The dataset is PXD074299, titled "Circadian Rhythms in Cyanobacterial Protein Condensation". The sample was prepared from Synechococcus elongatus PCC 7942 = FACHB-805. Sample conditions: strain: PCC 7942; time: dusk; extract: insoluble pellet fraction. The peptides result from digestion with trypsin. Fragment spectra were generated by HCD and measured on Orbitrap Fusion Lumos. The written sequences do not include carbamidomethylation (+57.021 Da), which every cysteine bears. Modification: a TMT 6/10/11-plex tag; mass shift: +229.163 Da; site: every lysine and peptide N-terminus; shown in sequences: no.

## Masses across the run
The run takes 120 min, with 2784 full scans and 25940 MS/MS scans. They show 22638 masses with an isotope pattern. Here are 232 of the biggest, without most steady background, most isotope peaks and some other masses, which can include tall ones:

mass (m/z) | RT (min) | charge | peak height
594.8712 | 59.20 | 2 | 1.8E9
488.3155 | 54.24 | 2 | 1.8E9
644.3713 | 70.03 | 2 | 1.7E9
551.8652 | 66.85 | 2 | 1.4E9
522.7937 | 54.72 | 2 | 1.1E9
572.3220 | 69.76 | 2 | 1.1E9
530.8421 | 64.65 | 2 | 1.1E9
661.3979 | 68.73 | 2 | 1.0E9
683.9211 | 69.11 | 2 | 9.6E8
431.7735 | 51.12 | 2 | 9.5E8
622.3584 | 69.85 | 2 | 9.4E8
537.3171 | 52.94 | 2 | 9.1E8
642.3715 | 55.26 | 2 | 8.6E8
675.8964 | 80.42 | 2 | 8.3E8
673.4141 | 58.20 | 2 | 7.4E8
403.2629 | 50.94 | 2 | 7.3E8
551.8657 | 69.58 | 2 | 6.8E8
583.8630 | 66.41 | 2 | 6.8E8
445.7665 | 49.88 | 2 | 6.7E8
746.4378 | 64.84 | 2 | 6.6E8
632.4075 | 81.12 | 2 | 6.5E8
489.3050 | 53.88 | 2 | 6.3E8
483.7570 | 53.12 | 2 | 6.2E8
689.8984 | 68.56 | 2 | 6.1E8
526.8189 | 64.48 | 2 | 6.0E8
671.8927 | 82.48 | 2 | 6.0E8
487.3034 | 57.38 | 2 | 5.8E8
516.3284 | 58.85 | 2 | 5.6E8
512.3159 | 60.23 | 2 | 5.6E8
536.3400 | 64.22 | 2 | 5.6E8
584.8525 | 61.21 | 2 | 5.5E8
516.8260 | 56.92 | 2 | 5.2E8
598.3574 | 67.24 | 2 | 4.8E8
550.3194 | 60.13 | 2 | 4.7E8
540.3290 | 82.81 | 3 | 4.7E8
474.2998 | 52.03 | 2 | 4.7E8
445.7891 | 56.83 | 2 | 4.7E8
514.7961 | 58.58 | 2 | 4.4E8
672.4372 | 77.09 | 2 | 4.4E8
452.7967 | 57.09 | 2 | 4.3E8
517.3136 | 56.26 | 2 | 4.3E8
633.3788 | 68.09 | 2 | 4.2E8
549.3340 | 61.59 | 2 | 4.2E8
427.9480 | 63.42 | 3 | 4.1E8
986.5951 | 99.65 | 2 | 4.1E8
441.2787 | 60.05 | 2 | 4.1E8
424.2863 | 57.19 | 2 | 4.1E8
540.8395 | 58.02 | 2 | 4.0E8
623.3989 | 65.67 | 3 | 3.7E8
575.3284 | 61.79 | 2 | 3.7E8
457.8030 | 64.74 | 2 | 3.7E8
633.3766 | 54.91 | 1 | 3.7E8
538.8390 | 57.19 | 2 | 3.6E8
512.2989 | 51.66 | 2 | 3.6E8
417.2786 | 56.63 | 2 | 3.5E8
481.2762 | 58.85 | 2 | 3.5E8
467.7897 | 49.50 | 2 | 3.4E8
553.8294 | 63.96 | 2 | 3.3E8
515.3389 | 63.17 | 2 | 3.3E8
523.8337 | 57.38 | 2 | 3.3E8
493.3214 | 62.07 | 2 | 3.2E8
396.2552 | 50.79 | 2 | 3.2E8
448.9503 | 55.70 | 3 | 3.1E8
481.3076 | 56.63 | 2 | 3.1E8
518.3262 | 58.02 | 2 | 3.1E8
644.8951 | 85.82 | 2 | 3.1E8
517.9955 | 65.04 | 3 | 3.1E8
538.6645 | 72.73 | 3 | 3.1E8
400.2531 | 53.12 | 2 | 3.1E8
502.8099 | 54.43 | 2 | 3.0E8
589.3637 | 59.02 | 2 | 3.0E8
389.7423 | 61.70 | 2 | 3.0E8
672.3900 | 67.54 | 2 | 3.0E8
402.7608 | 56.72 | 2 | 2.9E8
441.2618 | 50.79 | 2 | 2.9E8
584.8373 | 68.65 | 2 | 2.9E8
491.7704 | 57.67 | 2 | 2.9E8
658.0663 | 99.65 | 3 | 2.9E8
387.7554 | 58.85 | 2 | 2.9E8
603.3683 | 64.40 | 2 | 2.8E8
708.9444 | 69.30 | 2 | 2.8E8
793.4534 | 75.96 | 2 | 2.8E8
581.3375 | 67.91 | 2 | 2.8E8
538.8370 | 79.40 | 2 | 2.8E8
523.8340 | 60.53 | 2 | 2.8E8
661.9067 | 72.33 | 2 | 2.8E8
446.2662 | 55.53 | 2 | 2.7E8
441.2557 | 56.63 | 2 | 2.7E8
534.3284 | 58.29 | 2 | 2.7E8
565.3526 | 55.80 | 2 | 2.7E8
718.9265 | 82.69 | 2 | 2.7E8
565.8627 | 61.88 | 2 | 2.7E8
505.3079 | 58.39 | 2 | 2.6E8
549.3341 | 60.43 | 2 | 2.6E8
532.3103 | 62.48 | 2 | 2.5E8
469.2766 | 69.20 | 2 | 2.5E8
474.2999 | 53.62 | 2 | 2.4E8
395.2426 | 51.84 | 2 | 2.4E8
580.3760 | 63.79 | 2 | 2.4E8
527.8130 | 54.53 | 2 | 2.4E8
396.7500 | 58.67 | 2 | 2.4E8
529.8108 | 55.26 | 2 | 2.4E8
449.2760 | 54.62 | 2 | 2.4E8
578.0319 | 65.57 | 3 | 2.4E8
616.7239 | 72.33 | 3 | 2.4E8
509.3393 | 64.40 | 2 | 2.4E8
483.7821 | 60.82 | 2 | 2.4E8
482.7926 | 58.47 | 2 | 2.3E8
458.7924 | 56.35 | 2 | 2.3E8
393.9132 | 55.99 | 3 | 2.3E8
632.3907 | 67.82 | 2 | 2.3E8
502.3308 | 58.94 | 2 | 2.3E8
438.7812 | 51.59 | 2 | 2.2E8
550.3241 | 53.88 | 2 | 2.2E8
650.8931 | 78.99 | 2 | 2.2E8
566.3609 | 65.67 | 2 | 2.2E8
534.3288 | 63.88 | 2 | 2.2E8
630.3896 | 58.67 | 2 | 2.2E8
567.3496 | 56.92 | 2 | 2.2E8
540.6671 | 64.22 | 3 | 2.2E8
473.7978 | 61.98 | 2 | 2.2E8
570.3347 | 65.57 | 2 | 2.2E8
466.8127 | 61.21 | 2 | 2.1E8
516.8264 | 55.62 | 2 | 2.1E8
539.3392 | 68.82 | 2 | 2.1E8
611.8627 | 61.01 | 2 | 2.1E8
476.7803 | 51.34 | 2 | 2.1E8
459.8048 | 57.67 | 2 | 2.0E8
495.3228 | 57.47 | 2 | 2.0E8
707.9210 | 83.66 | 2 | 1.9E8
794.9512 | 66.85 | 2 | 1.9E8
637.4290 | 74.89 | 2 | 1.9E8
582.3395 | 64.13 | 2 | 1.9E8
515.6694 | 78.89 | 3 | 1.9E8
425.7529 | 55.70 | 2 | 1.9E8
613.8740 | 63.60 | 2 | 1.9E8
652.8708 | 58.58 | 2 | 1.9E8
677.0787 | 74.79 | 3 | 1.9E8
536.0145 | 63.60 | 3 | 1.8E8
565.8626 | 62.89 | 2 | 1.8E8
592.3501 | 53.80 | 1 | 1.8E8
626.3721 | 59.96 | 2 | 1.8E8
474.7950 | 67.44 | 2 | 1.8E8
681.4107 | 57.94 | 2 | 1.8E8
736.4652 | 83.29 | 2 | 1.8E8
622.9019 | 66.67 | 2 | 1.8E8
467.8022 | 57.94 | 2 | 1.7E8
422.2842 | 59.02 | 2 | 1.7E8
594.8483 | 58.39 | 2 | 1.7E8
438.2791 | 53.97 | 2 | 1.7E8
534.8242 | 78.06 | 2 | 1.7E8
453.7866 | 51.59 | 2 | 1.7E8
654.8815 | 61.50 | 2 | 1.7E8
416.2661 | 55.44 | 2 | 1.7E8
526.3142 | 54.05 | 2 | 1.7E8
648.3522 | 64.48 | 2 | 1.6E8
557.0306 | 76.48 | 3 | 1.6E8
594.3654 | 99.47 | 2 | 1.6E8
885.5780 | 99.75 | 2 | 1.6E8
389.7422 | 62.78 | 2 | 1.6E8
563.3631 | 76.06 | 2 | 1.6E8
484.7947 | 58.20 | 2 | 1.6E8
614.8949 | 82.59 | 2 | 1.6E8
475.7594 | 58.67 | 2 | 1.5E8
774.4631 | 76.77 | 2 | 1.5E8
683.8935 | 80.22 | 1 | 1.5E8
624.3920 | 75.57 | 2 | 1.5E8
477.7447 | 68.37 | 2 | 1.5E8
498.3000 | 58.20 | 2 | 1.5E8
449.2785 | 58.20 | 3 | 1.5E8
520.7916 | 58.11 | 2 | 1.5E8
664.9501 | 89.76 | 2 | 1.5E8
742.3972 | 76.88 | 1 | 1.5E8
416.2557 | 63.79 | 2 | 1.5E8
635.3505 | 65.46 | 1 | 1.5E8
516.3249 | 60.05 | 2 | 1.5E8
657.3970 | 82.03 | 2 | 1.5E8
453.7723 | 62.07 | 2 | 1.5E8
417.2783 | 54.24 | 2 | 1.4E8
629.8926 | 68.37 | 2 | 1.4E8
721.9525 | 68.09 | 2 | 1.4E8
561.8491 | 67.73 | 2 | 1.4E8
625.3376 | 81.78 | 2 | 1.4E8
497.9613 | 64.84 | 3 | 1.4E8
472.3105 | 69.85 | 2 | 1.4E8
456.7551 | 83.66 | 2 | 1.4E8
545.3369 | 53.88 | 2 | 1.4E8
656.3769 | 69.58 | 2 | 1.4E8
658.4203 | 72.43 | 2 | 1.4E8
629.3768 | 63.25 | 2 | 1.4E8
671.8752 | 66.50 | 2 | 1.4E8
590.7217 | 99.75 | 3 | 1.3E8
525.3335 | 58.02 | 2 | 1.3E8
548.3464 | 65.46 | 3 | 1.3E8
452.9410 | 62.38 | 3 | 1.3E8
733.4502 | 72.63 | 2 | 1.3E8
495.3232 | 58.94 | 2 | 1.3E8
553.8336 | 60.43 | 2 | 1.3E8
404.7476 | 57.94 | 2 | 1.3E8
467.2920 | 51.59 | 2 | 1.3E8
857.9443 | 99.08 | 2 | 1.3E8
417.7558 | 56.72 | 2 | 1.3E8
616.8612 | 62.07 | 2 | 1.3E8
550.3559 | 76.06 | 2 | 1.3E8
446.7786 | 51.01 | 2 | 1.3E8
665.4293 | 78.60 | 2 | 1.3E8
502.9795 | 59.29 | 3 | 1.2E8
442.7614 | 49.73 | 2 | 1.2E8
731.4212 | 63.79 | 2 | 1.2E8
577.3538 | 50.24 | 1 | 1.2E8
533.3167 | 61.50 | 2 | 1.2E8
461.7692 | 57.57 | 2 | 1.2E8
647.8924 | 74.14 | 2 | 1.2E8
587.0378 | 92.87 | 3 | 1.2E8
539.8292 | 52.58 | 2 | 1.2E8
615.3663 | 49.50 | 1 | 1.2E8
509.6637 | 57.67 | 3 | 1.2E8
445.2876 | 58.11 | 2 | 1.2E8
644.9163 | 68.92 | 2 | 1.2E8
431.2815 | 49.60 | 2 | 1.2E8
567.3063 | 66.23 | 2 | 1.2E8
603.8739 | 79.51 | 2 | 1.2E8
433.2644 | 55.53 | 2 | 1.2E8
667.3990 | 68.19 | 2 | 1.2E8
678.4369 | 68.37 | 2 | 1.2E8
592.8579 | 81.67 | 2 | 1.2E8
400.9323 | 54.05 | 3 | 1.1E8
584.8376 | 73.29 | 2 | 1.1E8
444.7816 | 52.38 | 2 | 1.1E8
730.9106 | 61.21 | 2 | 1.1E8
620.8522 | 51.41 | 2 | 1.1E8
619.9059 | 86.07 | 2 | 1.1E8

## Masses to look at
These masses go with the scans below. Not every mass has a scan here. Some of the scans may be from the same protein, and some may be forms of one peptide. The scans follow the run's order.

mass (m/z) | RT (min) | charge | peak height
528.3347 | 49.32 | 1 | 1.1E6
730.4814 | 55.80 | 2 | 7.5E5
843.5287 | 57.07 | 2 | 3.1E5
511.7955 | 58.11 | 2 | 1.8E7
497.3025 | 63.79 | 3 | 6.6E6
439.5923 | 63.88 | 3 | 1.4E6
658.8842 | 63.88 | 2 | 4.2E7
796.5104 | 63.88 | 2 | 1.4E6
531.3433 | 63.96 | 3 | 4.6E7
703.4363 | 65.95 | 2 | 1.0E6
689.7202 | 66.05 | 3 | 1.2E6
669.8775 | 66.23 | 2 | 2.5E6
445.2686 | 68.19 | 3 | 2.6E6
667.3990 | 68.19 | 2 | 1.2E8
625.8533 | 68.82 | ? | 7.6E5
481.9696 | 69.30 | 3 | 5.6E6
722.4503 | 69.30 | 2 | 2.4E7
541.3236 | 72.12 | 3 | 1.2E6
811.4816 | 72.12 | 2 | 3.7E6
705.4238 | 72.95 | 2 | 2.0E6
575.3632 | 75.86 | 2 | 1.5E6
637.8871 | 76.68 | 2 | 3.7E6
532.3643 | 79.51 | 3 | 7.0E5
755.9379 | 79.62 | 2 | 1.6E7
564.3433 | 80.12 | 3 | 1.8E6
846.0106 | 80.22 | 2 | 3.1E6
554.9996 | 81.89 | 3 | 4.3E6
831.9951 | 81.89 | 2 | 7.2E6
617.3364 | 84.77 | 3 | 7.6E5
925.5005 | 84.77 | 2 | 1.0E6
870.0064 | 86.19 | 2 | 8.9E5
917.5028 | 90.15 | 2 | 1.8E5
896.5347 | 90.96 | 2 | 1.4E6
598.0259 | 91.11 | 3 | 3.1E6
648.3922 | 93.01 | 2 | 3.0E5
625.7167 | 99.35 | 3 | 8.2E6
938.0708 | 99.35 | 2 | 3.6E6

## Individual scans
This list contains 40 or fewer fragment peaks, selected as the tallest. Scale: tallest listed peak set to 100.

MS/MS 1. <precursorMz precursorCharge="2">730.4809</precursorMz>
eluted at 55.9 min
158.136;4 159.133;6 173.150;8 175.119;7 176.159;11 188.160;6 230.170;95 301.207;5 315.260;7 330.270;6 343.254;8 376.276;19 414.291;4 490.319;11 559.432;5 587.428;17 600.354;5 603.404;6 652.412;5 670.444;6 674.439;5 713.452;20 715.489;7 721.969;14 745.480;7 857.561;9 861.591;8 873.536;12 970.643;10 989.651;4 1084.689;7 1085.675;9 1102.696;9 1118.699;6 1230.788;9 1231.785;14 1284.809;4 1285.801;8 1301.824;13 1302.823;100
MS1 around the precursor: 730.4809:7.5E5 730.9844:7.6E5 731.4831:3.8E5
Top candidate: KQAALNK 99%
From: Uncharacterized protein (Synpcc7942_0843, Q31PZ5)
Marked peaks:
intact tag: 230.170
y1: 376.276
b1: 587.428
precursor-NH3 2+: 721.969
y6: 873.536
y2: 490.319
b5: 970.643
b4: 857.561
b6 isotope: 1085.675
y5: 745.480
b6: 1084.689
b2: 715.489
y3: 603.404
a1: 559.432
y4: 674.439

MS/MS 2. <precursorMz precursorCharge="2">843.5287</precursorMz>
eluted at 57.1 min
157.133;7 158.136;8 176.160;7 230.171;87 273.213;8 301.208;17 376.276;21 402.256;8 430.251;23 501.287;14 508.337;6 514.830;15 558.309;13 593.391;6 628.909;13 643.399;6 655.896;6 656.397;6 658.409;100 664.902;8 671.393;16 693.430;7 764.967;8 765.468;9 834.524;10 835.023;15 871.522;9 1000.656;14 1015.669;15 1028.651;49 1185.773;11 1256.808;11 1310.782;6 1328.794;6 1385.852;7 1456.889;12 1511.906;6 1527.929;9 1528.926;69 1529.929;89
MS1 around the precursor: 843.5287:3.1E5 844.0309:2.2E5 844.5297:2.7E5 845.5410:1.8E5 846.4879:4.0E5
Top candidate: AEAGLKPGQK 99%
From: Valine--tRNA ligase (valS, Q5N3J4)
Marked peaks:
y4: 658.409
intact tag: 230.171
b6: 1028.651
b2: 430.251
y1: 376.276
b1: 301.208
b5: 671.393
precursor-NH3 2+: 835.023
y5: 1015.669
b6 2+: 514.830
b3: 501.287
a6: 1000.656
y8 2+: 628.909
b4: 558.309
y8: 1256.808
y7: 1185.773
precursor-H2O 2+: 834.524
a1: 273.213
a2: 402.256
y9: 1385.852
y9 2+: 693.430
a5: 643.399
y5 2+: 508.337
y7 2+: 593.391
b9: 1310.782
b9 2+ isotope: 656.397
b9 2+: 655.896

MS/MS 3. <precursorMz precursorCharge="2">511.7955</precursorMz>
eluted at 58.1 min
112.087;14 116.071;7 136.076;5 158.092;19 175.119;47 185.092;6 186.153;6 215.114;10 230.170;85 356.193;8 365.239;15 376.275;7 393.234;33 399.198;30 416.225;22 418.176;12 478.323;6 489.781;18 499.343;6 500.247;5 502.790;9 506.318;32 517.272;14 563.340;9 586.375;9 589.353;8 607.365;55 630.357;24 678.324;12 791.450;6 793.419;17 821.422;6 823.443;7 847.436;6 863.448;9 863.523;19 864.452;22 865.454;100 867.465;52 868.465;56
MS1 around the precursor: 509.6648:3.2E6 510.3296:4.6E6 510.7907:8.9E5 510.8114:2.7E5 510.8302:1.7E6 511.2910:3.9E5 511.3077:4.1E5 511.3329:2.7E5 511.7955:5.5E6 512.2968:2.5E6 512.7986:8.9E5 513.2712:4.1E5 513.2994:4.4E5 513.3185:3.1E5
Top candidate: YLTPSGR 99%
From: Carboxyl-terminal-processing protease (Synpcc7942_0712, Q31QC5)
Marked peaks:
intact tag: 230.170
b3: 607.365
y1: 175.119
b1: 393.234
b2: 506.318
y4-NH3: 399.198
y6: 630.357
y4: 416.225
y1-NH3: 158.092
a1: 365.239
y5: 517.272
imm(R-NH3): 112.087
y2-NH3: 215.114
precursor-H2O 2+: 502.790
b3-H2O: 589.353
b5: 791.450
a2: 478.323
int. PS: 185.092
imm(Y): 136.076
y5-NH3: 500.247

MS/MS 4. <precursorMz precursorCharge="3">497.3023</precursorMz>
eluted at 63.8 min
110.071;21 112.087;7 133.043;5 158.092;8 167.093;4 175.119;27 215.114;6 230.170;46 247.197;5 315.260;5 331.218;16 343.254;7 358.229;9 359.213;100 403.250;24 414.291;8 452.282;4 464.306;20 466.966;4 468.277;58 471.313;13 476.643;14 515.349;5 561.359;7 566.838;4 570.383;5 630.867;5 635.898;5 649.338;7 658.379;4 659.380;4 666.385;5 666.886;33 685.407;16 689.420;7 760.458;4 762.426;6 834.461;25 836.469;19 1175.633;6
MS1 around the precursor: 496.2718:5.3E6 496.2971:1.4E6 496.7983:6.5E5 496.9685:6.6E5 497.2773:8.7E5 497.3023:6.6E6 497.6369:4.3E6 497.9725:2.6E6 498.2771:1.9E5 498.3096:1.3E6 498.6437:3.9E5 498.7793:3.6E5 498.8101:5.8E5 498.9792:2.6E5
Top candidate: QLVDCLKR 99%
From: Protein GrpE (grpE, Q59984)
Marked peaks:
intact tag: 230.170
y1: 175.119
y4 2+: 403.250
b4: 685.407
b2: 471.313
b1: 358.229
y1-NH3: 158.092
imm(R-NH3): 112.087
b3: 570.383
y2-NH3: 515.349
imm(C(cam)): 133.043
y7 2+: 566.838

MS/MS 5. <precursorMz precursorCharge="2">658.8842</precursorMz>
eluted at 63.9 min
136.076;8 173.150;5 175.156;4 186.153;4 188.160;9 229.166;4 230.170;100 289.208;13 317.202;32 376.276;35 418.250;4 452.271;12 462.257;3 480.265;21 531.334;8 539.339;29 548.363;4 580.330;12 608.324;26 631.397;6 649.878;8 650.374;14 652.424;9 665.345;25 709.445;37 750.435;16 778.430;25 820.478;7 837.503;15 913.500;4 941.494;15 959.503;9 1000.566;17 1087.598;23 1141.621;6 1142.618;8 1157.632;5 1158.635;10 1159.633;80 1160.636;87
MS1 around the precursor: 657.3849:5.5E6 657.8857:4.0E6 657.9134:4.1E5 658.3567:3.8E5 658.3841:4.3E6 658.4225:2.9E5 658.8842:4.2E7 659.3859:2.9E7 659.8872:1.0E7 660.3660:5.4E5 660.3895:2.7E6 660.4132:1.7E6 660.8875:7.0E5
Top candidate: SYQGLYK 99%
From: Protein GrpE (grpE, Q59984)
Marked peaks:
intact tag: 230.170
y4: 709.445
y1: 376.276
b1: 317.202
y2: 539.339
b3: 608.324
b4: 665.345
b5: 778.430
b2: 480.265
y6: 1000.566
a5: 750.435
b6: 941.494
y5: 837.503
precursor-NH3 2+: 650.374
a1: 289.208
a2: 452.271
a3: 580.330
y3: 652.424
precursor-H2O 2+: 649.878
imm(Y): 136.076
y5-NH3: 820.478
a6: 913.500
b2-H2O: 462.257

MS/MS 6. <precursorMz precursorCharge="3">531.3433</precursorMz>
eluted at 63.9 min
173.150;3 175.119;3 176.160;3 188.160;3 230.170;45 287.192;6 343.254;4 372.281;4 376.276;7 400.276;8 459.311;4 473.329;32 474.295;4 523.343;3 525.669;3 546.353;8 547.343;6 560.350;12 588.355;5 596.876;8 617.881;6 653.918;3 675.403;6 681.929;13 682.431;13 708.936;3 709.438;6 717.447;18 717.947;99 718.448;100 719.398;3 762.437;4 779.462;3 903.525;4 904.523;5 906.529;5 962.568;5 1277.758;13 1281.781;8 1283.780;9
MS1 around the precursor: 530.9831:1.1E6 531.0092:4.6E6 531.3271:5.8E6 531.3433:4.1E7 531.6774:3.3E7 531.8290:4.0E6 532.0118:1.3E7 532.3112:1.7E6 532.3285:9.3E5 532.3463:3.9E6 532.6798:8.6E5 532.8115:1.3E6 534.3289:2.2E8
Top candidate: GLFQSKPK 99%
From: Uncharacterized protein (Synpcc7942_0843, Q31PZ5)
Marked peaks:
intact tag: 230.170
y2: 473.329
b6 2+: 560.350
b2: 400.276
y6 2+: 596.876
y1: 376.276
b3: 547.343
b4: 675.403
b1: 287.192
y4 2+: 459.311
a2: 372.281
b5: 762.437
y5 2+: 523.343
precursor-NH3 3+: 525.669

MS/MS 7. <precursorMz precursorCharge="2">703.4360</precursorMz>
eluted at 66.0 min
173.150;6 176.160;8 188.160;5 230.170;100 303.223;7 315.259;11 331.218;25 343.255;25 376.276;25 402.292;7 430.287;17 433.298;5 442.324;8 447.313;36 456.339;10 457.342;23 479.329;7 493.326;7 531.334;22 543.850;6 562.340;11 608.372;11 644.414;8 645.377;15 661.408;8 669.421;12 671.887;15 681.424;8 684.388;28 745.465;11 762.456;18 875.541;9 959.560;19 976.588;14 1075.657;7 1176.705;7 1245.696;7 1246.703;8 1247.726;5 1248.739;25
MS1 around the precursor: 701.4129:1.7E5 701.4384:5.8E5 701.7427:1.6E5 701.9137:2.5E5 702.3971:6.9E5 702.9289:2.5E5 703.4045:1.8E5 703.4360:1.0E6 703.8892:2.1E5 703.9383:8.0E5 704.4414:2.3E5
Top candidate: TVTITVDAK 99%
From: Gamma-glutamyl phosphate reductase (proA, Q31KX4)
Marked peaks:
intact tag: 230.170
y2: 447.313
y1: 376.276
b1: 331.218
b3: 531.334
b7: 959.560
y5: 762.456
b2: 430.287
y7: 976.588
b5: 745.465
y3: 562.340
y6: 875.541
b4: 644.414
y4: 661.408
y8: 1075.657
a2: 402.292
a1: 303.223

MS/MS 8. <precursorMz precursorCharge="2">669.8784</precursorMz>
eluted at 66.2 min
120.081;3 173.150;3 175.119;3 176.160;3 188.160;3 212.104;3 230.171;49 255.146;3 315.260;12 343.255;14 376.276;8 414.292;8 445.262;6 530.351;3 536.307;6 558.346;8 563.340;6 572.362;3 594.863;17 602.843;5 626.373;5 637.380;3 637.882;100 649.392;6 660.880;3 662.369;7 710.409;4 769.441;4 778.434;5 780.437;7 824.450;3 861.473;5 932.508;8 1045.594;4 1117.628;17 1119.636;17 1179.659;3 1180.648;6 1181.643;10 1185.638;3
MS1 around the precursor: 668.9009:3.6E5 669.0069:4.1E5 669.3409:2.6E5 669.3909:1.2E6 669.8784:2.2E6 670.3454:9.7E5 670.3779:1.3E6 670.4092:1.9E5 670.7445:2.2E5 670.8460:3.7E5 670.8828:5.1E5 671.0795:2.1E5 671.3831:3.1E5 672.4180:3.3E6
Top candidate: LAM[+15.9949]ELCK 99%
From: Adenosylmethionine-8-amino-7-oxononanoate aminotransferase (bioA, Q31SA6)
Marked peaks:
precursor-CH4SO 2+: 637.882
intact tag: 230.171
b1: 343.255
a1: 315.260
b2: 414.292
y6-CH4SO: 932.508
y1: 376.276
y2: 536.307
y3: 649.392
b4-CH4SO: 626.373
y5-CH4SO: 861.473
y4: 778.434
precursor-H2O 2+: 660.880

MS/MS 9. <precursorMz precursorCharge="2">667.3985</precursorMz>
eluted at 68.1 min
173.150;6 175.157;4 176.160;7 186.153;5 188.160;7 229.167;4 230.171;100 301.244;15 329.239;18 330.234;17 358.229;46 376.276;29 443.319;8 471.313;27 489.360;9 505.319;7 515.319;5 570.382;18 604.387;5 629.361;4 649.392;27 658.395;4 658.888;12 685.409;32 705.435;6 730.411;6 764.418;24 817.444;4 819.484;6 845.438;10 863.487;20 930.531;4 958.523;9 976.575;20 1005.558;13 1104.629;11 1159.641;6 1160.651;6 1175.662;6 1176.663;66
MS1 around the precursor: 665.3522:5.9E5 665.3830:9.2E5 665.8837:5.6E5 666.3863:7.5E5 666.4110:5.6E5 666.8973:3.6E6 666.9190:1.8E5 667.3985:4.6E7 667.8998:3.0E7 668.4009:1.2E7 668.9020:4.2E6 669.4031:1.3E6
Compared with scan 4, this peptide measures about 156.10 Da lighter. The peaks in common include scan 4's b1, b2, b3 and b4.
Top candidate: QLVDCLK 99%
From: Protein GrpE (grpE, Q59984)
Marked peaks:
intact tag: 230.171
b1: 358.229
b4: 685.409
y1: 376.276
b2: 471.313
y3: 649.392
y4: 764.418
y6: 976.575
y5: 863.487
b3: 570.382
a1: 330.234
precursor-NH3 2+: 658.888
b5: 845.438
b6: 958.523
y2: 489.360
a2: 443.319
a6: 930.531
precursor-H2O 2+: 658.395
a5: 817.444

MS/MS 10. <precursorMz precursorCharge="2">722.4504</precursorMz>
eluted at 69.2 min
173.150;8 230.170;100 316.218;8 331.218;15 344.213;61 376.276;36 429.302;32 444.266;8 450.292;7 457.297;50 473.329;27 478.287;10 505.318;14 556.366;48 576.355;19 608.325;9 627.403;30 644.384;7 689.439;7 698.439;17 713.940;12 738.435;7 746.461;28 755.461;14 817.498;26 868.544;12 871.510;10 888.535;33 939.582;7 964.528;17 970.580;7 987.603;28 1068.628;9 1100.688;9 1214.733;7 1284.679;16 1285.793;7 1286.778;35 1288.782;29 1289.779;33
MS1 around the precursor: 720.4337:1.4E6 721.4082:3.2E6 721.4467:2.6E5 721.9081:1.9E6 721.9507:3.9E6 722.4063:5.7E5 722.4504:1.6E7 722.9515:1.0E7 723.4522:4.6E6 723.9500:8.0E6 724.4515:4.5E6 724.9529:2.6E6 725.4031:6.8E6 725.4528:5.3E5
Top candidate: NIVAAGLAEK 99%
From: S-adenosylmethionine synthase (metK, Q31KC6)
Marked peaks:
intact tag: 230.170
b1: 344.213
b2: 457.297
b3: 556.366
y1: 376.276
y7: 888.535
a2: 429.302
b4: 627.403
y8: 987.603
y5: 746.461
y6: 817.498
y3: 576.355
b5: 698.439
b6: 755.461
y2: 505.318
precursor-NH3 2+: 713.940
b7: 868.544
y7-NH3: 871.510
b9: 1068.628
y9: 1100.688
a1: 316.218
y4: 689.439
b8: 939.582
b6-NH3: 738.435
y8-NH3: 970.580

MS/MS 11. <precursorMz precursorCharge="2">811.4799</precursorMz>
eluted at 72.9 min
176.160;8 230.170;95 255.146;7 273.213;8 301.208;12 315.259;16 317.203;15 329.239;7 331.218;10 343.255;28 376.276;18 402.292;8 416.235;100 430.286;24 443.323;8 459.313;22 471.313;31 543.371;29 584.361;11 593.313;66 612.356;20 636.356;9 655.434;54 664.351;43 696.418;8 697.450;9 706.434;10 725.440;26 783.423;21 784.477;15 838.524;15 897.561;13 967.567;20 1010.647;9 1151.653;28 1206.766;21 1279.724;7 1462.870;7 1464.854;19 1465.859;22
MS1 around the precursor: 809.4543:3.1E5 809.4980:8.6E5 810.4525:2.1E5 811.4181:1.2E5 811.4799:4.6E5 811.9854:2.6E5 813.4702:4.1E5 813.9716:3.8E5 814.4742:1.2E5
Top candidate: LQPQQLAGAITPR 90%
From: Aminotransferase (Synpcc7942_2545, Q31K44)
Marked peaks:
intact tag: 230.170
b2: 471.313
y11: 1151.653
b1: 343.255
a1: 315.259
b4: 696.418
a2: 443.323
y12: 1279.724
y2-NH3: 255.146

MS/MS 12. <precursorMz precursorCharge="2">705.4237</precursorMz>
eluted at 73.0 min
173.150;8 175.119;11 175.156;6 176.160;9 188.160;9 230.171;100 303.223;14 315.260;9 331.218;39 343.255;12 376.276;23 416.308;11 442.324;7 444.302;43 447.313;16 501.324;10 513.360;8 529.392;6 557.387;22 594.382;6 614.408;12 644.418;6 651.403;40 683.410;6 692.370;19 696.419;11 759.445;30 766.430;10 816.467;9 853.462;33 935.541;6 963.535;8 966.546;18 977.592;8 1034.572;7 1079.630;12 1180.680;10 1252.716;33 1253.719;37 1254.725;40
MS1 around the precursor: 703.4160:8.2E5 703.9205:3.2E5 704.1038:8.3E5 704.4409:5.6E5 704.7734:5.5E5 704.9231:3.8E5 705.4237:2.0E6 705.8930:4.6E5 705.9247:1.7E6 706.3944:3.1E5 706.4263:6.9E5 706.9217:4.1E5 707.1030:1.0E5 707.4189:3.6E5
Top candidate: TLISN[+0.9840]GFAK 99%
From: Aminotransferase (Synpcc7942_2545, Q31K44)
Marked peaks:
intact tag: 230.171
b2: 444.302
y4: 651.403
b1: 331.218
y6: 853.462
b5: 759.445
y1: 376.276
b3: 557.387
y7: 966.546
y2: 447.313
a1: 303.223
y8: 1079.630
a2: 416.308
precursor-H2O 2+: 696.419
y5: 766.430
b6: 816.467
b7: 963.535
b8: 1034.572
b4: 644.418
a7: 935.541
y3: 594.382
a3: 529.392

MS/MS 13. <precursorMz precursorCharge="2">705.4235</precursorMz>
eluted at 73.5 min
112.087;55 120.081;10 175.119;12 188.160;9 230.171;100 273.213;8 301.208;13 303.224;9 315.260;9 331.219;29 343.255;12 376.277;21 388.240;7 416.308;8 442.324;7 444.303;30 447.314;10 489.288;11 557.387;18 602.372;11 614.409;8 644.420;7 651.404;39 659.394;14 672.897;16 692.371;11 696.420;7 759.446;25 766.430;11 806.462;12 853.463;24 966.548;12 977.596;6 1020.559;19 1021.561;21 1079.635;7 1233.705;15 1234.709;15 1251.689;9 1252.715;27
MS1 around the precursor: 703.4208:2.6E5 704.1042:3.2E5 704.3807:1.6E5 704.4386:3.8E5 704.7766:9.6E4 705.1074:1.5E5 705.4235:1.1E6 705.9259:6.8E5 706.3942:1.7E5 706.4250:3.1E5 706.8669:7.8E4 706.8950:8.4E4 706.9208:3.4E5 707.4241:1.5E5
The same precursor as scan 12. The peaks in common include that scan's b5, y1, y2, y4, y5, y6, y7 and y8.
Top candidate: TLISN[+0.9840]GFAK 99%
From: Aminotransferase (Synpcc7942_2545, Q31K44)
Marked peaks:
intact tag: 230.171
y4: 651.404
b2: 444.303
b1: 331.219
b5: 759.446
y6: 853.463
y1: 376.277
b3: 557.387
y7: 966.548
y5: 766.430
y2: 447.314
imm(F): 120.081
a1: 303.224
a2: 416.308
precursor-H2O 2+: 696.420
b4: 644.420
y8: 1079.635

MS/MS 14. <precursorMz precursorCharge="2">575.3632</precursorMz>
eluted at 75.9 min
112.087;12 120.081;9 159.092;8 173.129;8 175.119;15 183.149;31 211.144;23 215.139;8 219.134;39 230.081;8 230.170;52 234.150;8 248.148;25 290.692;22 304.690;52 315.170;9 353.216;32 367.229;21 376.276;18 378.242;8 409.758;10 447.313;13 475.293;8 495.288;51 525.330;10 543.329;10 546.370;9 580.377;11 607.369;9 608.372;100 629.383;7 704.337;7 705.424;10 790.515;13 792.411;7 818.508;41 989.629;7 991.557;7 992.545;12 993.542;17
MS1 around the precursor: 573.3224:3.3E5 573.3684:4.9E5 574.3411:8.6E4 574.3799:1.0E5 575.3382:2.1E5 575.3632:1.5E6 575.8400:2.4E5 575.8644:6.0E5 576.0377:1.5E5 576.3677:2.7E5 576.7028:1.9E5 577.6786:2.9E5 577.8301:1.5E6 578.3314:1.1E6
Top candidate: HQLPLITV 99%
From: Valine--tRNA ligase (valS, Q5N3J4)
Marked peaks:
b3: 608.372
intact tag: 230.170
b2: 495.288
b5: 818.508
y2: 219.134
b4 2+: 353.216
int. LP-CO: 183.149
int. LP: 211.144
b1: 367.229
a5: 790.515
a3: 580.377
b5 2+: 409.758
b4: 705.424
int. IT: 215.139

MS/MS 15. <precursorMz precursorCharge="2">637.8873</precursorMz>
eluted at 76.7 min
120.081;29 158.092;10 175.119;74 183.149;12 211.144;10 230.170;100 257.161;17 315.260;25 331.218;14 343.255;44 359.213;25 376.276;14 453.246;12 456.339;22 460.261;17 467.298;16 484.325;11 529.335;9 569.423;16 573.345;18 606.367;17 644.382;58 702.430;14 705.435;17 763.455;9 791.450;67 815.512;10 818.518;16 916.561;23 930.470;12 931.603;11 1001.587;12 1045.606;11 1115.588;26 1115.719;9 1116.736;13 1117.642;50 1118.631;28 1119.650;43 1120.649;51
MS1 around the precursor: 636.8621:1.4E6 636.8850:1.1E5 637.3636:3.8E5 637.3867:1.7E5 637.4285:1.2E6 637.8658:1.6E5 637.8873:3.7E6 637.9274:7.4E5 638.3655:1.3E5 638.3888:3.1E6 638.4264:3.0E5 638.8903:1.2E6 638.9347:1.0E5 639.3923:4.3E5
Top candidate: ETIAFPIVR 99%
From: Carboxyl-terminal-processing protease (Synpcc7942_0712, Q31QC5)
Marked peaks:
intact tag: 230.170
y1: 175.119
b5: 791.450
b4: 644.382
imm(F): 120.081
b1: 359.213
y8: 916.561
b3: 573.345
b2: 460.261
y2-NH3: 257.161
y4-NH3: 467.298
y6: 702.430
a1: 331.218
int. PI-CO: 183.149
b7: 1001.587
y4: 484.325
int. PI: 211.144
y1-NH3: 158.092
y7: 815.512
a5: 763.455

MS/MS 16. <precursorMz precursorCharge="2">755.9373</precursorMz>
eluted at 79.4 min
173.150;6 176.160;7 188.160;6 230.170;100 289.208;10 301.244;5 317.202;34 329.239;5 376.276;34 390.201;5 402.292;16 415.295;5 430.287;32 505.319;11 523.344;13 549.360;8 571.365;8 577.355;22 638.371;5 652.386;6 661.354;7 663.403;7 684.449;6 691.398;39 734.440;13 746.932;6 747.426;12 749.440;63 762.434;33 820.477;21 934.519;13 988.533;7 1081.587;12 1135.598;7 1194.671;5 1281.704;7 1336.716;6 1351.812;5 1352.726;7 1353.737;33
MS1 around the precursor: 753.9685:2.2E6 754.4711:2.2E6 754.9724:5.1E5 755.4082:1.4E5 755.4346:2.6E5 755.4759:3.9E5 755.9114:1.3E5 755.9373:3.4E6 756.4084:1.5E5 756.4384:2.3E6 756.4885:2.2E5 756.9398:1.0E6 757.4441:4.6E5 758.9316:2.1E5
Top candidate: SLFNAPFEK 99%
From: Adenosylmethionine-8-amino-7-oxononanoate aminotransferase (bioA, Q31SA6)
Marked peaks:
intact tag: 230.170
y4: 749.440
b4: 691.398
y1: 376.276
b1: 317.202
b5: 762.434
b2: 430.287
b3: 577.355
y5: 820.477
a2: 402.292
y6: 934.519
a5: 734.440
y7: 1081.587
precursor-NH3 2+: 747.426
y2: 505.319
a1: 289.208
a3: 549.360
b8: 1135.598
a4: 663.403
precursor-H2O 2+: 746.932
y3: 652.386
y8: 1194.671

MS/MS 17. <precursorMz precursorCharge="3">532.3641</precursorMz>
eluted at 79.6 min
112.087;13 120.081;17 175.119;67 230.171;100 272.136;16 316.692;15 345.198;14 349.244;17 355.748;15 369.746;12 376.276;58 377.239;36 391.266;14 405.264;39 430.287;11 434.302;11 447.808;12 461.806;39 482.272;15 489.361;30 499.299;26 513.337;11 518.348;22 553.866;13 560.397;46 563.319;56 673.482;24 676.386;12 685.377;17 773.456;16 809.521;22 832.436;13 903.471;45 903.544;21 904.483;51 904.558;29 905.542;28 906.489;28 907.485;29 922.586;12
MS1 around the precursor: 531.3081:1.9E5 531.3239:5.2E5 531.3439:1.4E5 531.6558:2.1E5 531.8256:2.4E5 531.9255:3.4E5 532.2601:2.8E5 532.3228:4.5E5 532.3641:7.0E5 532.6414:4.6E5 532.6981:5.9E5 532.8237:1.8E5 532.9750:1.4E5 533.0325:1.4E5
Top candidate: RPAALALLAIK 99%
From: HlyC/CorC family transporter (Synpcc7942_0187, Q31RV0)
Marked peaks:
intact tag: 230.171
y1: 376.276
y3: 560.397
b6 2+: 405.264
b7 2+: 461.806
y2: 489.361
y4: 673.482
b6: 809.521
b8 2+: 518.348
imm(R-NH3): 112.087
b9 2+: 553.866
b5 2+: 369.746

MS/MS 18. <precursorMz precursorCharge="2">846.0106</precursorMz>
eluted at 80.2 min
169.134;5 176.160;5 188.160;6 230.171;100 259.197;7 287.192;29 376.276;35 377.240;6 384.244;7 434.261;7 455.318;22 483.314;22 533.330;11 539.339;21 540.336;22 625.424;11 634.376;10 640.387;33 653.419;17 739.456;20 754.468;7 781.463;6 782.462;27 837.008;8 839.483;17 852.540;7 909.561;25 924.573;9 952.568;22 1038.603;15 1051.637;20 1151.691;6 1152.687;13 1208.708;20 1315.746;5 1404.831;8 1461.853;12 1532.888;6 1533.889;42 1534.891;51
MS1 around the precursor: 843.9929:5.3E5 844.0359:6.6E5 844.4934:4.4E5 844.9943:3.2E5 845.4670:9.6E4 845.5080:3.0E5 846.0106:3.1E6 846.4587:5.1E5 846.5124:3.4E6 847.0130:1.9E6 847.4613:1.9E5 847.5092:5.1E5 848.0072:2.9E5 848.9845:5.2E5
Top candidate: GPVGLEGLVTYK 99%
From: Gamma-glutamyl phosphate reductase (proA, Q31KX4)
Marked peaks:
intact tag: 230.171
y1: 376.276
y3: 640.387
b1: 287.192
b6: 782.462
y6: 909.561
a3: 455.318
b4: 540.336
b8: 952.568
b3: 483.314
y2: 539.339
y9: 1208.708
y4: 739.456
b9: 1051.637
b7: 839.483
b5: 653.419
y7: 1038.603
b10: 1152.687
a5: 625.424
a8: 924.573
y11: 1404.831
precursor-H2O 2+: 837.008
a1: 259.197
a6: 754.468
y5: 852.540
b2: 384.244
y8: 1151.691
b11: 1315.746

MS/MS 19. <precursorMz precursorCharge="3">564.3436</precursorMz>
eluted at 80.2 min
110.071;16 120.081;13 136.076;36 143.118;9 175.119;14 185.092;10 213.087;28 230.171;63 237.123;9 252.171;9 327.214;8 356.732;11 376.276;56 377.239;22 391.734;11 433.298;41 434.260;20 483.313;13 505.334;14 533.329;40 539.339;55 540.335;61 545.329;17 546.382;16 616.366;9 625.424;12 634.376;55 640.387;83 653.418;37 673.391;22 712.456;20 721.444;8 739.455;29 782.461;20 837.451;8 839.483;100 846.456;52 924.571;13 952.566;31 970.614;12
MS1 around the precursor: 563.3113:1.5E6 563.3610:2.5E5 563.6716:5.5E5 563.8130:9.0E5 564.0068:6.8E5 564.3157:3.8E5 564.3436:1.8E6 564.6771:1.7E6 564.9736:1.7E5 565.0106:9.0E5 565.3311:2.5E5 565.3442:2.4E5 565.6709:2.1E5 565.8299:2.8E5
The same neutral mass as scan 18, at another charge and at about the same time. Shared peaks include that scan's b5, b6, b7, b8, y1, y2, y3 and y4.
Top candidate: GPVGLEGLVTYK 99%
From: Gamma-glutamyl phosphate reductase (proA, Q31KX4)
Marked peaks:
b7: 839.483
y3: 640.387
intact tag: 230.171
b4: 540.335
y1: 376.276
y2: 539.339
b5: 653.418
imm(Y): 136.076
b8: 952.566
y4: 739.455
b6: 782.461
b3: 483.313
a8: 924.571
a5: 625.424
y4-H2O: 721.444

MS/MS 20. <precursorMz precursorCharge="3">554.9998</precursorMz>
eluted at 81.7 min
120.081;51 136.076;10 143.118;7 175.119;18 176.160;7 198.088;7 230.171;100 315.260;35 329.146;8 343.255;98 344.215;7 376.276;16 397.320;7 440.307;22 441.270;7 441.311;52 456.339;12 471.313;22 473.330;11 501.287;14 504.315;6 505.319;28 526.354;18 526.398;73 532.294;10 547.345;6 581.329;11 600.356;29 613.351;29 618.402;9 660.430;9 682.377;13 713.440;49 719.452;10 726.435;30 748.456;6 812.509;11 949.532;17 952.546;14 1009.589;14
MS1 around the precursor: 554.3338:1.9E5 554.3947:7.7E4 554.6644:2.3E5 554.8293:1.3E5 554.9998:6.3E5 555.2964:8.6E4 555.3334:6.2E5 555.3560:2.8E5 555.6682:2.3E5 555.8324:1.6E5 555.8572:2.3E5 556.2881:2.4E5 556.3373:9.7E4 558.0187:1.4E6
Top candidate: NPTALFATIEK 99%
From: DUF4330 domain-containing protein (Synpcc7942_1932, Q31LV7)
Marked peaks:
intact tag: 230.171
imm(F): 120.081
b5: 726.435
b4: 613.351
y2: 505.319
y1: 376.276
y4: 719.452
y3: 618.402
b2: 441.270
b1: 344.215

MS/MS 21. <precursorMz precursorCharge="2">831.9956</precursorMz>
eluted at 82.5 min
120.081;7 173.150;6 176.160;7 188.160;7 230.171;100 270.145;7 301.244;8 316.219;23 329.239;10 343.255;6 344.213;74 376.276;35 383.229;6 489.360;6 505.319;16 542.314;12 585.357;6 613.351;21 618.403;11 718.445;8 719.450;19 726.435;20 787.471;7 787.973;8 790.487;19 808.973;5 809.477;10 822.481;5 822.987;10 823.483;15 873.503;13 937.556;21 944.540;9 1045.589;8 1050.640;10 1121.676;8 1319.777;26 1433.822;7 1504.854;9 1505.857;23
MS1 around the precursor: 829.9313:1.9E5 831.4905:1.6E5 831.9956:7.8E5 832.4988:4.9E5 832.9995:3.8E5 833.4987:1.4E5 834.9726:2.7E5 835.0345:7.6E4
Same neutral mass as scan 20, at another charge. Shared peaks include that scan's b1, b4, b5, y1, y2, y3 and y4.
Top candidate: NPTALFATIEK 99%
From: DUF4330 domain-containing protein (Synpcc7942_1932, Q31LV7)
Marked peaks:
intact tag: 230.171
b1: 344.213
y1: 376.276
y10: 1319.777
a1: 316.219
y6: 937.556
b4: 613.351
b5: 726.435
y5: 790.487
y4: 719.450
y2: 505.319
precursor-NH3 2+: 823.483
b6: 873.503
b3: 542.314
y3: 618.403
y7: 1050.640
precursor-H2O 2+: 822.987
b7: 944.540
b8: 1045.589
y8: 1121.676
imm(F): 120.081
int. PTA: 270.145
a4: 585.357
int. PTAL: 383.229

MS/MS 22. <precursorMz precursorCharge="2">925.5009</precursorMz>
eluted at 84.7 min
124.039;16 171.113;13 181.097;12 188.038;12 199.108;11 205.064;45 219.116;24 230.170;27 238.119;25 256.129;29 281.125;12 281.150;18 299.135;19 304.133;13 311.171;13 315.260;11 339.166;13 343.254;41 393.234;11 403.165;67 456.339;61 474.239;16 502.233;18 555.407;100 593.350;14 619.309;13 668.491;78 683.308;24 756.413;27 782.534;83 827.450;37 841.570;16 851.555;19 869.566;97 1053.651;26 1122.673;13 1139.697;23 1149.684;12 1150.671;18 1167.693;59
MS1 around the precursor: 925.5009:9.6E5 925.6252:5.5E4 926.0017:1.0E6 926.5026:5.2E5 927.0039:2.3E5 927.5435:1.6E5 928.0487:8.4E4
Top candidate: LLVLNSPSNPTGM[+15.9949]VY 90% / LLVLNSPSNP[+15.9949]TGMVY 10%
The peaks do not settle the modification site.
From: Aminotransferase (Synpcc7942_2545, Q31K44)
Marked peaks, assuming the first:
b3: 555.407
b6: 869.566
b5: 782.534
b4: 668.491
int. PTGM[+15.9949]: 403.165
b2: 456.339
b9: 1167.693
int. GM[+15.9949]: 205.064
b1: 343.254
int. PTG: 256.129
intact tag: 230.170
b8: 1053.651
int. PTG-H2O: 238.119
y6: 683.308
a9: 1139.697
b6-H2O: 851.555
int. NSP: 299.135
b9-NH3: 1150.671
y2: 281.150
int. PTGM[+15.9949]V: 502.233
a6: 841.570
int. PT-CO: 171.113
y6-CH4SO: 619.309
int. GM[+15.9949]V: 304.133
int. NSP-H2O: 281.125
int. PT-H2O: 181.097
b9-H2O: 1149.684
int. PT: 199.108
a1: 315.260

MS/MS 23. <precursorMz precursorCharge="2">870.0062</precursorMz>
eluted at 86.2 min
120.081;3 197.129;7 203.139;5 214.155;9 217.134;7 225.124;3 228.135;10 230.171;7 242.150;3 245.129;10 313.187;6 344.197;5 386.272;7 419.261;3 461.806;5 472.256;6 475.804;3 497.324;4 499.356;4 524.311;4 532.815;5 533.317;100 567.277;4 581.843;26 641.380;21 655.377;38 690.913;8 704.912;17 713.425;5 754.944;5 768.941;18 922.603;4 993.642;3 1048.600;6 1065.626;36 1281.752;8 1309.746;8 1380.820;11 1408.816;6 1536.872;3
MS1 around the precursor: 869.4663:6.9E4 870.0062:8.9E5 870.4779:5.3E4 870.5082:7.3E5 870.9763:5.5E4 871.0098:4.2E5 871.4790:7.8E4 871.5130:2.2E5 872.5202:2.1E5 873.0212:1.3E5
Top candidate: RLPGPSLDPFVQIA 99%
From: Uncharacterized protein (Synpcc7942_0259, Q31RM8)
Marked peaks:
b8 2+: 533.317
b10 2+: 655.377
b8: 1065.626
b9 2+: 581.843
b12 2+: 768.941
b11 2+: 704.912
a11: 1380.820
int. VQ: 228.135
int. PF: 245.129
int. QI-CO: 214.155
b10: 1309.746
a10: 1281.752
intact tag: 230.171
b1: 386.272
int. PF-CO: 217.134
y3-H2O: 313.187
b11: 1408.816
b8-NH3: 1048.600
int. PFVQ: 472.256
int. PFV: 344.197
y2: 203.139
b8-H2O 2+: 524.311
int. PGPSLD: 567.277
b2: 499.356
b12: 1536.872
b7 2+: 475.804
int. QI: 242.150
imm(F): 120.081

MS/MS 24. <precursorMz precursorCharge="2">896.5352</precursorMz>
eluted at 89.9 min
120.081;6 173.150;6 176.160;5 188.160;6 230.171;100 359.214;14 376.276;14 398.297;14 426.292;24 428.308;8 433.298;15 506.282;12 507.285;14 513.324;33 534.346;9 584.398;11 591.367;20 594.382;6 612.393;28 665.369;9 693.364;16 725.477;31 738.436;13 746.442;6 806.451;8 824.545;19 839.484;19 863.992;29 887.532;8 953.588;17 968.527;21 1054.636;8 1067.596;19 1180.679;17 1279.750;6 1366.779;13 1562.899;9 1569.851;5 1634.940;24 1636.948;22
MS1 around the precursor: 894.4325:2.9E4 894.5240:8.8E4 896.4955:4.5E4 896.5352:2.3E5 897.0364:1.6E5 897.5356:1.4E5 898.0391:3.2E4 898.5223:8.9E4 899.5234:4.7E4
Top candidate: PVSVLVETFGTGK 99%
From: S-adenosylmethionine synthase (metK, Q31KC6)
Marked peaks:
intact tag: 230.171
b3: 513.324
b5: 725.477
b4: 612.393
b2: 426.292
y7: 968.527
y4: 591.367
b6: 824.545
y6: 839.484
y8: 1067.596
b7: 953.588
y9: 1180.679
y2: 433.298
y1: 376.276
a2: 398.297
y5: 738.436
y11: 1366.779
a4: 584.398
y3: 534.346
b8: 1054.636
precursor-H2O 2+: 887.532
b4-H2O: 594.382
imm(F): 120.081
y10: 1279.750

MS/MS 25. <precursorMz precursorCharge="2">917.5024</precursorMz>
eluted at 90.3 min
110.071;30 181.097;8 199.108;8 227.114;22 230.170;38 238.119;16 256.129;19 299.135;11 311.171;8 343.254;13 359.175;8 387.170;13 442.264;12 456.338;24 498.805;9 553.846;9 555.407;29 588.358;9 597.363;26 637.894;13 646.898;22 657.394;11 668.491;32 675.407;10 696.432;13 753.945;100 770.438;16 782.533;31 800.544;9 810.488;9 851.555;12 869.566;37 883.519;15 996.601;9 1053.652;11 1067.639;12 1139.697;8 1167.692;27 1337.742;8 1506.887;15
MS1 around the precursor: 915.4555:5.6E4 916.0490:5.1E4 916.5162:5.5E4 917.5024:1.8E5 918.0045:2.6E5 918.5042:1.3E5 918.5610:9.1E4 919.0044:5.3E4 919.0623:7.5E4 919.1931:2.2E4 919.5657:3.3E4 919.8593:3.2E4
Relative to scan 22, the neutral mass is about 16.00 Da lighter. The peaks in common include that scan's b1, b2, b3, b4, b5, b6, b8 and b9.
Top candidate: LLVLNSPSNPTGMVY 99%
From: Aminotransferase (Synpcc7942_2545, Q31K44)
Marked peaks:
intact tag: 230.170
b6: 869.566
b4: 668.491
b5: 782.533
b3: 555.407
b9: 1167.692
b2: 456.338
int. PTG: 256.129
int. PTG-H2O: 238.119
b1: 343.254
int. PTGM: 387.170
b6-H2O: 851.555
b8: 1053.652
int. NSP: 299.135
a9: 1139.697

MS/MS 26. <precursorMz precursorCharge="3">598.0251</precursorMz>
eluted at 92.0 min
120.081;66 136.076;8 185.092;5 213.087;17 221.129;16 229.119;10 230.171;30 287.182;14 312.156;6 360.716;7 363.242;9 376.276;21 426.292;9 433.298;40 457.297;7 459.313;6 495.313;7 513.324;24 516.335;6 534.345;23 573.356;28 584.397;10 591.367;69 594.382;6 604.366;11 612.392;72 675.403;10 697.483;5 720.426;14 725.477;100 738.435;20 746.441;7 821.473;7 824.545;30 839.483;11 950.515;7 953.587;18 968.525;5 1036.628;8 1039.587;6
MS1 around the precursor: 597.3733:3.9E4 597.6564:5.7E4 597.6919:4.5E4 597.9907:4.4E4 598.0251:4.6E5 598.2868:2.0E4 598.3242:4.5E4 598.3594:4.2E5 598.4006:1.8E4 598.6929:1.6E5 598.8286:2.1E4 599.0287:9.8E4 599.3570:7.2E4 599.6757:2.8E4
The same neutral mass as scan 24, at another charge, but 2 min later. The peaks in common include scan 24's b7, y1, y2, y3, y4, y5, y6 and y7.
Top candidate: PVSVLVETFGTGK 99%
From: S-adenosylmethionine synthase (metK, Q31KC6)
Marked peaks:
b5: 725.477
b4: 612.392
y4: 591.367
imm(F): 120.081
y2: 433.298
intact tag: 230.171
b6: 824.545
y4-H2O: 573.356
b3: 513.324
y3: 534.345
y1: 376.276
y5: 738.435
b7: 953.587
y4-H2O 2+: 287.182
y5-H2O: 720.426
y6: 839.483
a4: 584.397
int. VE: 229.119
b2: 426.292
b8-H2O: 1036.628
y6-H2O: 821.473
y7-H2O: 950.515
y5-H2O 2+: 360.716
b3-H2O: 495.313
b4-H2O: 594.382
y3-H2O: 516.335
y7: 968.525
a5: 697.483

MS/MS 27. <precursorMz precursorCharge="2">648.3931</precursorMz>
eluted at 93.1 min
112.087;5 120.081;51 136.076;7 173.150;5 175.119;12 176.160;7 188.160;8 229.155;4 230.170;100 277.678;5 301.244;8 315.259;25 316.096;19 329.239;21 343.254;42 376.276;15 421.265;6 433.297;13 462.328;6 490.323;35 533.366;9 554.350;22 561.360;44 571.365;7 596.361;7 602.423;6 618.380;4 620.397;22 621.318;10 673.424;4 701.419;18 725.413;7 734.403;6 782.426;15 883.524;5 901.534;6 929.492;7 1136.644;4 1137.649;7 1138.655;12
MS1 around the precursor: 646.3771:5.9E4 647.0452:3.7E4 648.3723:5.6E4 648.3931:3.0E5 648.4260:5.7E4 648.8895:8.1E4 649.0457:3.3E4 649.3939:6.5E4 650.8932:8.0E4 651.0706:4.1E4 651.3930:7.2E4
Top candidate: LFADMLK 98%
From: succinate dehydrogenase (Synpcc7942_0641, Q31QJ6)
Marked peaks:
intact tag: 230.170
imm(F): 120.081
b3: 561.360
b1: 343.254
b2: 490.323
a1: 315.259
y3: 620.397
y1: 376.276
a3: 533.366
a2: 462.328

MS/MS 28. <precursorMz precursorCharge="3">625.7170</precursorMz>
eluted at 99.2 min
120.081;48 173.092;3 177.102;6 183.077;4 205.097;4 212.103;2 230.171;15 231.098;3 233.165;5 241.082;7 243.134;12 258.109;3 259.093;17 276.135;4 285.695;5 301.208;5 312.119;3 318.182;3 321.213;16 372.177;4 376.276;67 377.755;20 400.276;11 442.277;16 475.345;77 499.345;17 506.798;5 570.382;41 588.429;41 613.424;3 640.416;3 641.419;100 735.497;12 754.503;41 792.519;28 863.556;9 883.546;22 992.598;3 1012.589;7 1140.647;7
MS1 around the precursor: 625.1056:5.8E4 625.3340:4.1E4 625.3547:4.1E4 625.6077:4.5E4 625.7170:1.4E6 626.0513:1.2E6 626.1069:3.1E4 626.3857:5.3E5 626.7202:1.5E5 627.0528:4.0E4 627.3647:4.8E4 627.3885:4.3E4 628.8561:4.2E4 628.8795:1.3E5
Top candidate: AVVAALEEAGFLVK 99%
From: Valine--tRNA ligase (valS, Q5N3J4)
Marked peaks:
b5: 641.419
y2: 475.345
y1: 376.276
imm(F): 120.081
b4: 570.382
b6: 754.503
y3: 588.429
y5: 792.519
b7: 883.546
b3: 499.345
int. EE: 259.093
intact tag: 230.171
int. LE: 243.134
y4: 735.497
b2: 400.276
y6: 863.556
b10: 1140.647
b8: 1012.589
int. EE-H2O: 241.082
int. GF-CO: 177.102
b1: 301.208
int. LEE: 372.177
int. GF: 205.097
int. AGF: 276.135
a5: 613.424
int. EE-CO: 231.098
y7: 992.598
int. GFL: 318.182
int. EAG: 258.109

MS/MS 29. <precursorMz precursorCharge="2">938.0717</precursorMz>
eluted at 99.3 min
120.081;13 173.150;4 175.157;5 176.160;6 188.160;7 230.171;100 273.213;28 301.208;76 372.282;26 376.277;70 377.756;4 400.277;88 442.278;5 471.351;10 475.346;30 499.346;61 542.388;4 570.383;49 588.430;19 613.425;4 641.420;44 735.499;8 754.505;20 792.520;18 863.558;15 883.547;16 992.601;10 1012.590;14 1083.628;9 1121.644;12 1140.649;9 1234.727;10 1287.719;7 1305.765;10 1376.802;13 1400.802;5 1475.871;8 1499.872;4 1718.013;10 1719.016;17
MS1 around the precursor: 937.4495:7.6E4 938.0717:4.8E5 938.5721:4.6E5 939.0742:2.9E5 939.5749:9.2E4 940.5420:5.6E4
The same neutral mass as scan 28, in a different charge state and at about the same time. The peaks in common include scan 28's b10, y1, y2, y3, y4, y5, y6 and y7.
Top candidate: AVVAALEEAGFLVK 99%
From: Valine--tRNA ligase (valS, Q5N3J4)
Marked peaks:
intact tag: 230.171
b2: 400.277
b1: 301.208
y1: 376.277
b3: 499.346
b4: 570.383
b5: 641.420
y2: 475.346
a1: 273.213
a2: 372.282
b6: 754.505
y3: 588.430
y5: 792.520
b7: 883.547
y6: 863.558
b8: 1012.590
y11: 1376.802
imm(F): 120.081
y8: 1121.644
a3: 471.351
y7: 992.601
y10: 1305.765
y9: 1234.727
b9: 1083.628
b10: 1140.649
y12: 1475.871
y4: 735.499
b11: 1287.719
b12: 1400.802
a4: 542.388
b13: 1499.872
a5: 613.425

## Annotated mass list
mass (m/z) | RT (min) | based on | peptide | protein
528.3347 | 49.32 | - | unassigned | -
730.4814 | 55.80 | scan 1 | KQAALNK | Uncharacterized protein (Q31PZ5)
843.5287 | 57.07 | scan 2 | AEAGLKPGQK | valS
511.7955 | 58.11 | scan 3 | YLTPSGR | Carboxyl-terminal-processing protease (Q31QC5)
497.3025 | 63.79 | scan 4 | QLVDCLKR | grpE
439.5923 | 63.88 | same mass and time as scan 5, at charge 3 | SYQGLYK | grpE
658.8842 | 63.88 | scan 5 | SYQGLYK | grpE
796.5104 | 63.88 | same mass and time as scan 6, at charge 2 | GLFQSKPK | Uncharacterized protein (Q31PZ5)
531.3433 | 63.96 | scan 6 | GLFQSKPK | Uncharacterized protein (Q31PZ5)
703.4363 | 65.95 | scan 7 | TVTITVDAK | proA
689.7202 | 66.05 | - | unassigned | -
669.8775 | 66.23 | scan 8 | LAM[+15.9949]ELCK | bioA
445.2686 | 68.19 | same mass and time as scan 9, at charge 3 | QLVDCLK | grpE
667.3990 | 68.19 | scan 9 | QLVDCLK | grpE
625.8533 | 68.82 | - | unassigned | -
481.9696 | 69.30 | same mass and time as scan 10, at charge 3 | NIVAAGLAEK | metK
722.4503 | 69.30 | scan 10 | NIVAAGLAEK | metK
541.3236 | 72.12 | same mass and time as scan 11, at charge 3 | LQPQQLAGAITPR | Aminotransferase (Q31K44)
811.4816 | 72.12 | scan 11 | LQPQQLAGAITPR | Aminotransferase (Q31K44)
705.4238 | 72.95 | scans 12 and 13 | TLISN[+0.9840]GFAK | Aminotransferase (Q31K44)
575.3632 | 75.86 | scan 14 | HQLPLITV | valS
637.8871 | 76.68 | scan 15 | ETIAFPIVR | Carboxyl-terminal-processing protease (Q31QC5)
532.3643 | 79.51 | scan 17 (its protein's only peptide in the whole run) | RPAALALLAIK | HlyC/CorC family transporter (Q31RV0) (rests on one peptide)
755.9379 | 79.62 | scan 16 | SLFNAPFEK | bioA
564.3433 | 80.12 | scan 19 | GPVGLEGLVTYK | proA
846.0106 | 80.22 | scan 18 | GPVGLEGLVTYK | proA
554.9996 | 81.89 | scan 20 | NPTALFATIEK | DUF4330 domain-containing protein (Q31LV7)
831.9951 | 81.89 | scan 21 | NPTALFATIEK | DUF4330 domain-containing protein (Q31LV7)
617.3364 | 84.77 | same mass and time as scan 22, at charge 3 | LLVLNSPSNPTGM[+15.9949]VY (site uncertain) | Aminotransferase (Q31K44)
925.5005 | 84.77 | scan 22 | LLVLNSPSNPTGM[+15.9949]VY (site uncertain) | Aminotransferase (Q31K44)
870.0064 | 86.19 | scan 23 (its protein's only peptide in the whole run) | RLPGPSLDPFVQIA | Uncharacterized protein (Q31RM8) (rests on one peptide)
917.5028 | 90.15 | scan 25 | LLVLNSPSNPTGMVY | Aminotransferase (Q31K44)
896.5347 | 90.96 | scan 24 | PVSVLVETFGTGK | metK
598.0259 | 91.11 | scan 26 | PVSVLVETFGTGK | metK
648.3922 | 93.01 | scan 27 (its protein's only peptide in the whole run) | LFADMLK | succinate dehydrogenase (Q31QJ6) (rests on one peptide)
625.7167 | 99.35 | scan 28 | AVVAALEEAGFLVK | valS
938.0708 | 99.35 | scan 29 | AVVAALEEAGFLVK | valS

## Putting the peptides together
- Scans 1 and 6: 2 peptides of Uncharacterized protein (Synpcc7942_0843, Q31PZ5). These scans cover residues 7-14 and 91-97 of its 143 residues.
- Scans 2, 14, 28 and 29: 3 peptides of Valine--tRNA ligase (valS, Q5N3J4). These scans cover residues 293-300, 325-338 and 771-780 of its 909 residues.
- Scans 3 and 15: 2 peptides of Carboxyl-terminal-processing protease (Synpcc7942_0712, Q31QC5). These scans cover residues 195-203 and 364-370 of its 425 residues.
- Scans 4, 5 and 9: 3 peptides of Protein GrpE (grpE, Q59984). These scans cover residues 124-138 of its 207 residues.
- Scans 7, 18 and 19: 2 peptides of Gamma-glutamyl phosphate reductase (proA, Q31KX4). These scans cover residues 242-250 and 394-405 of its 431 residues.
- Scans 8 and 16: 2 peptides of Adenosylmethionine-8-amino-7-oxononanoate aminotransferase (bioA, Q31SA6). These scans cover residues 85-91 and 152-160 of its 424 residues.
- Scans 10, 24 and 26: 2 peptides of S-adenosylmethionine synthase (metK, Q31KC6). These scans cover residues 306-315 and 329-341 of its 417 residues.
- Scans 11, 12, 13, 22 and 25: 3 peptides of Aminotransferase (Synpcc7942_2545, Q31K44). These scans cover residues 151-163, 166-180 and 229-237 of its 392 residues.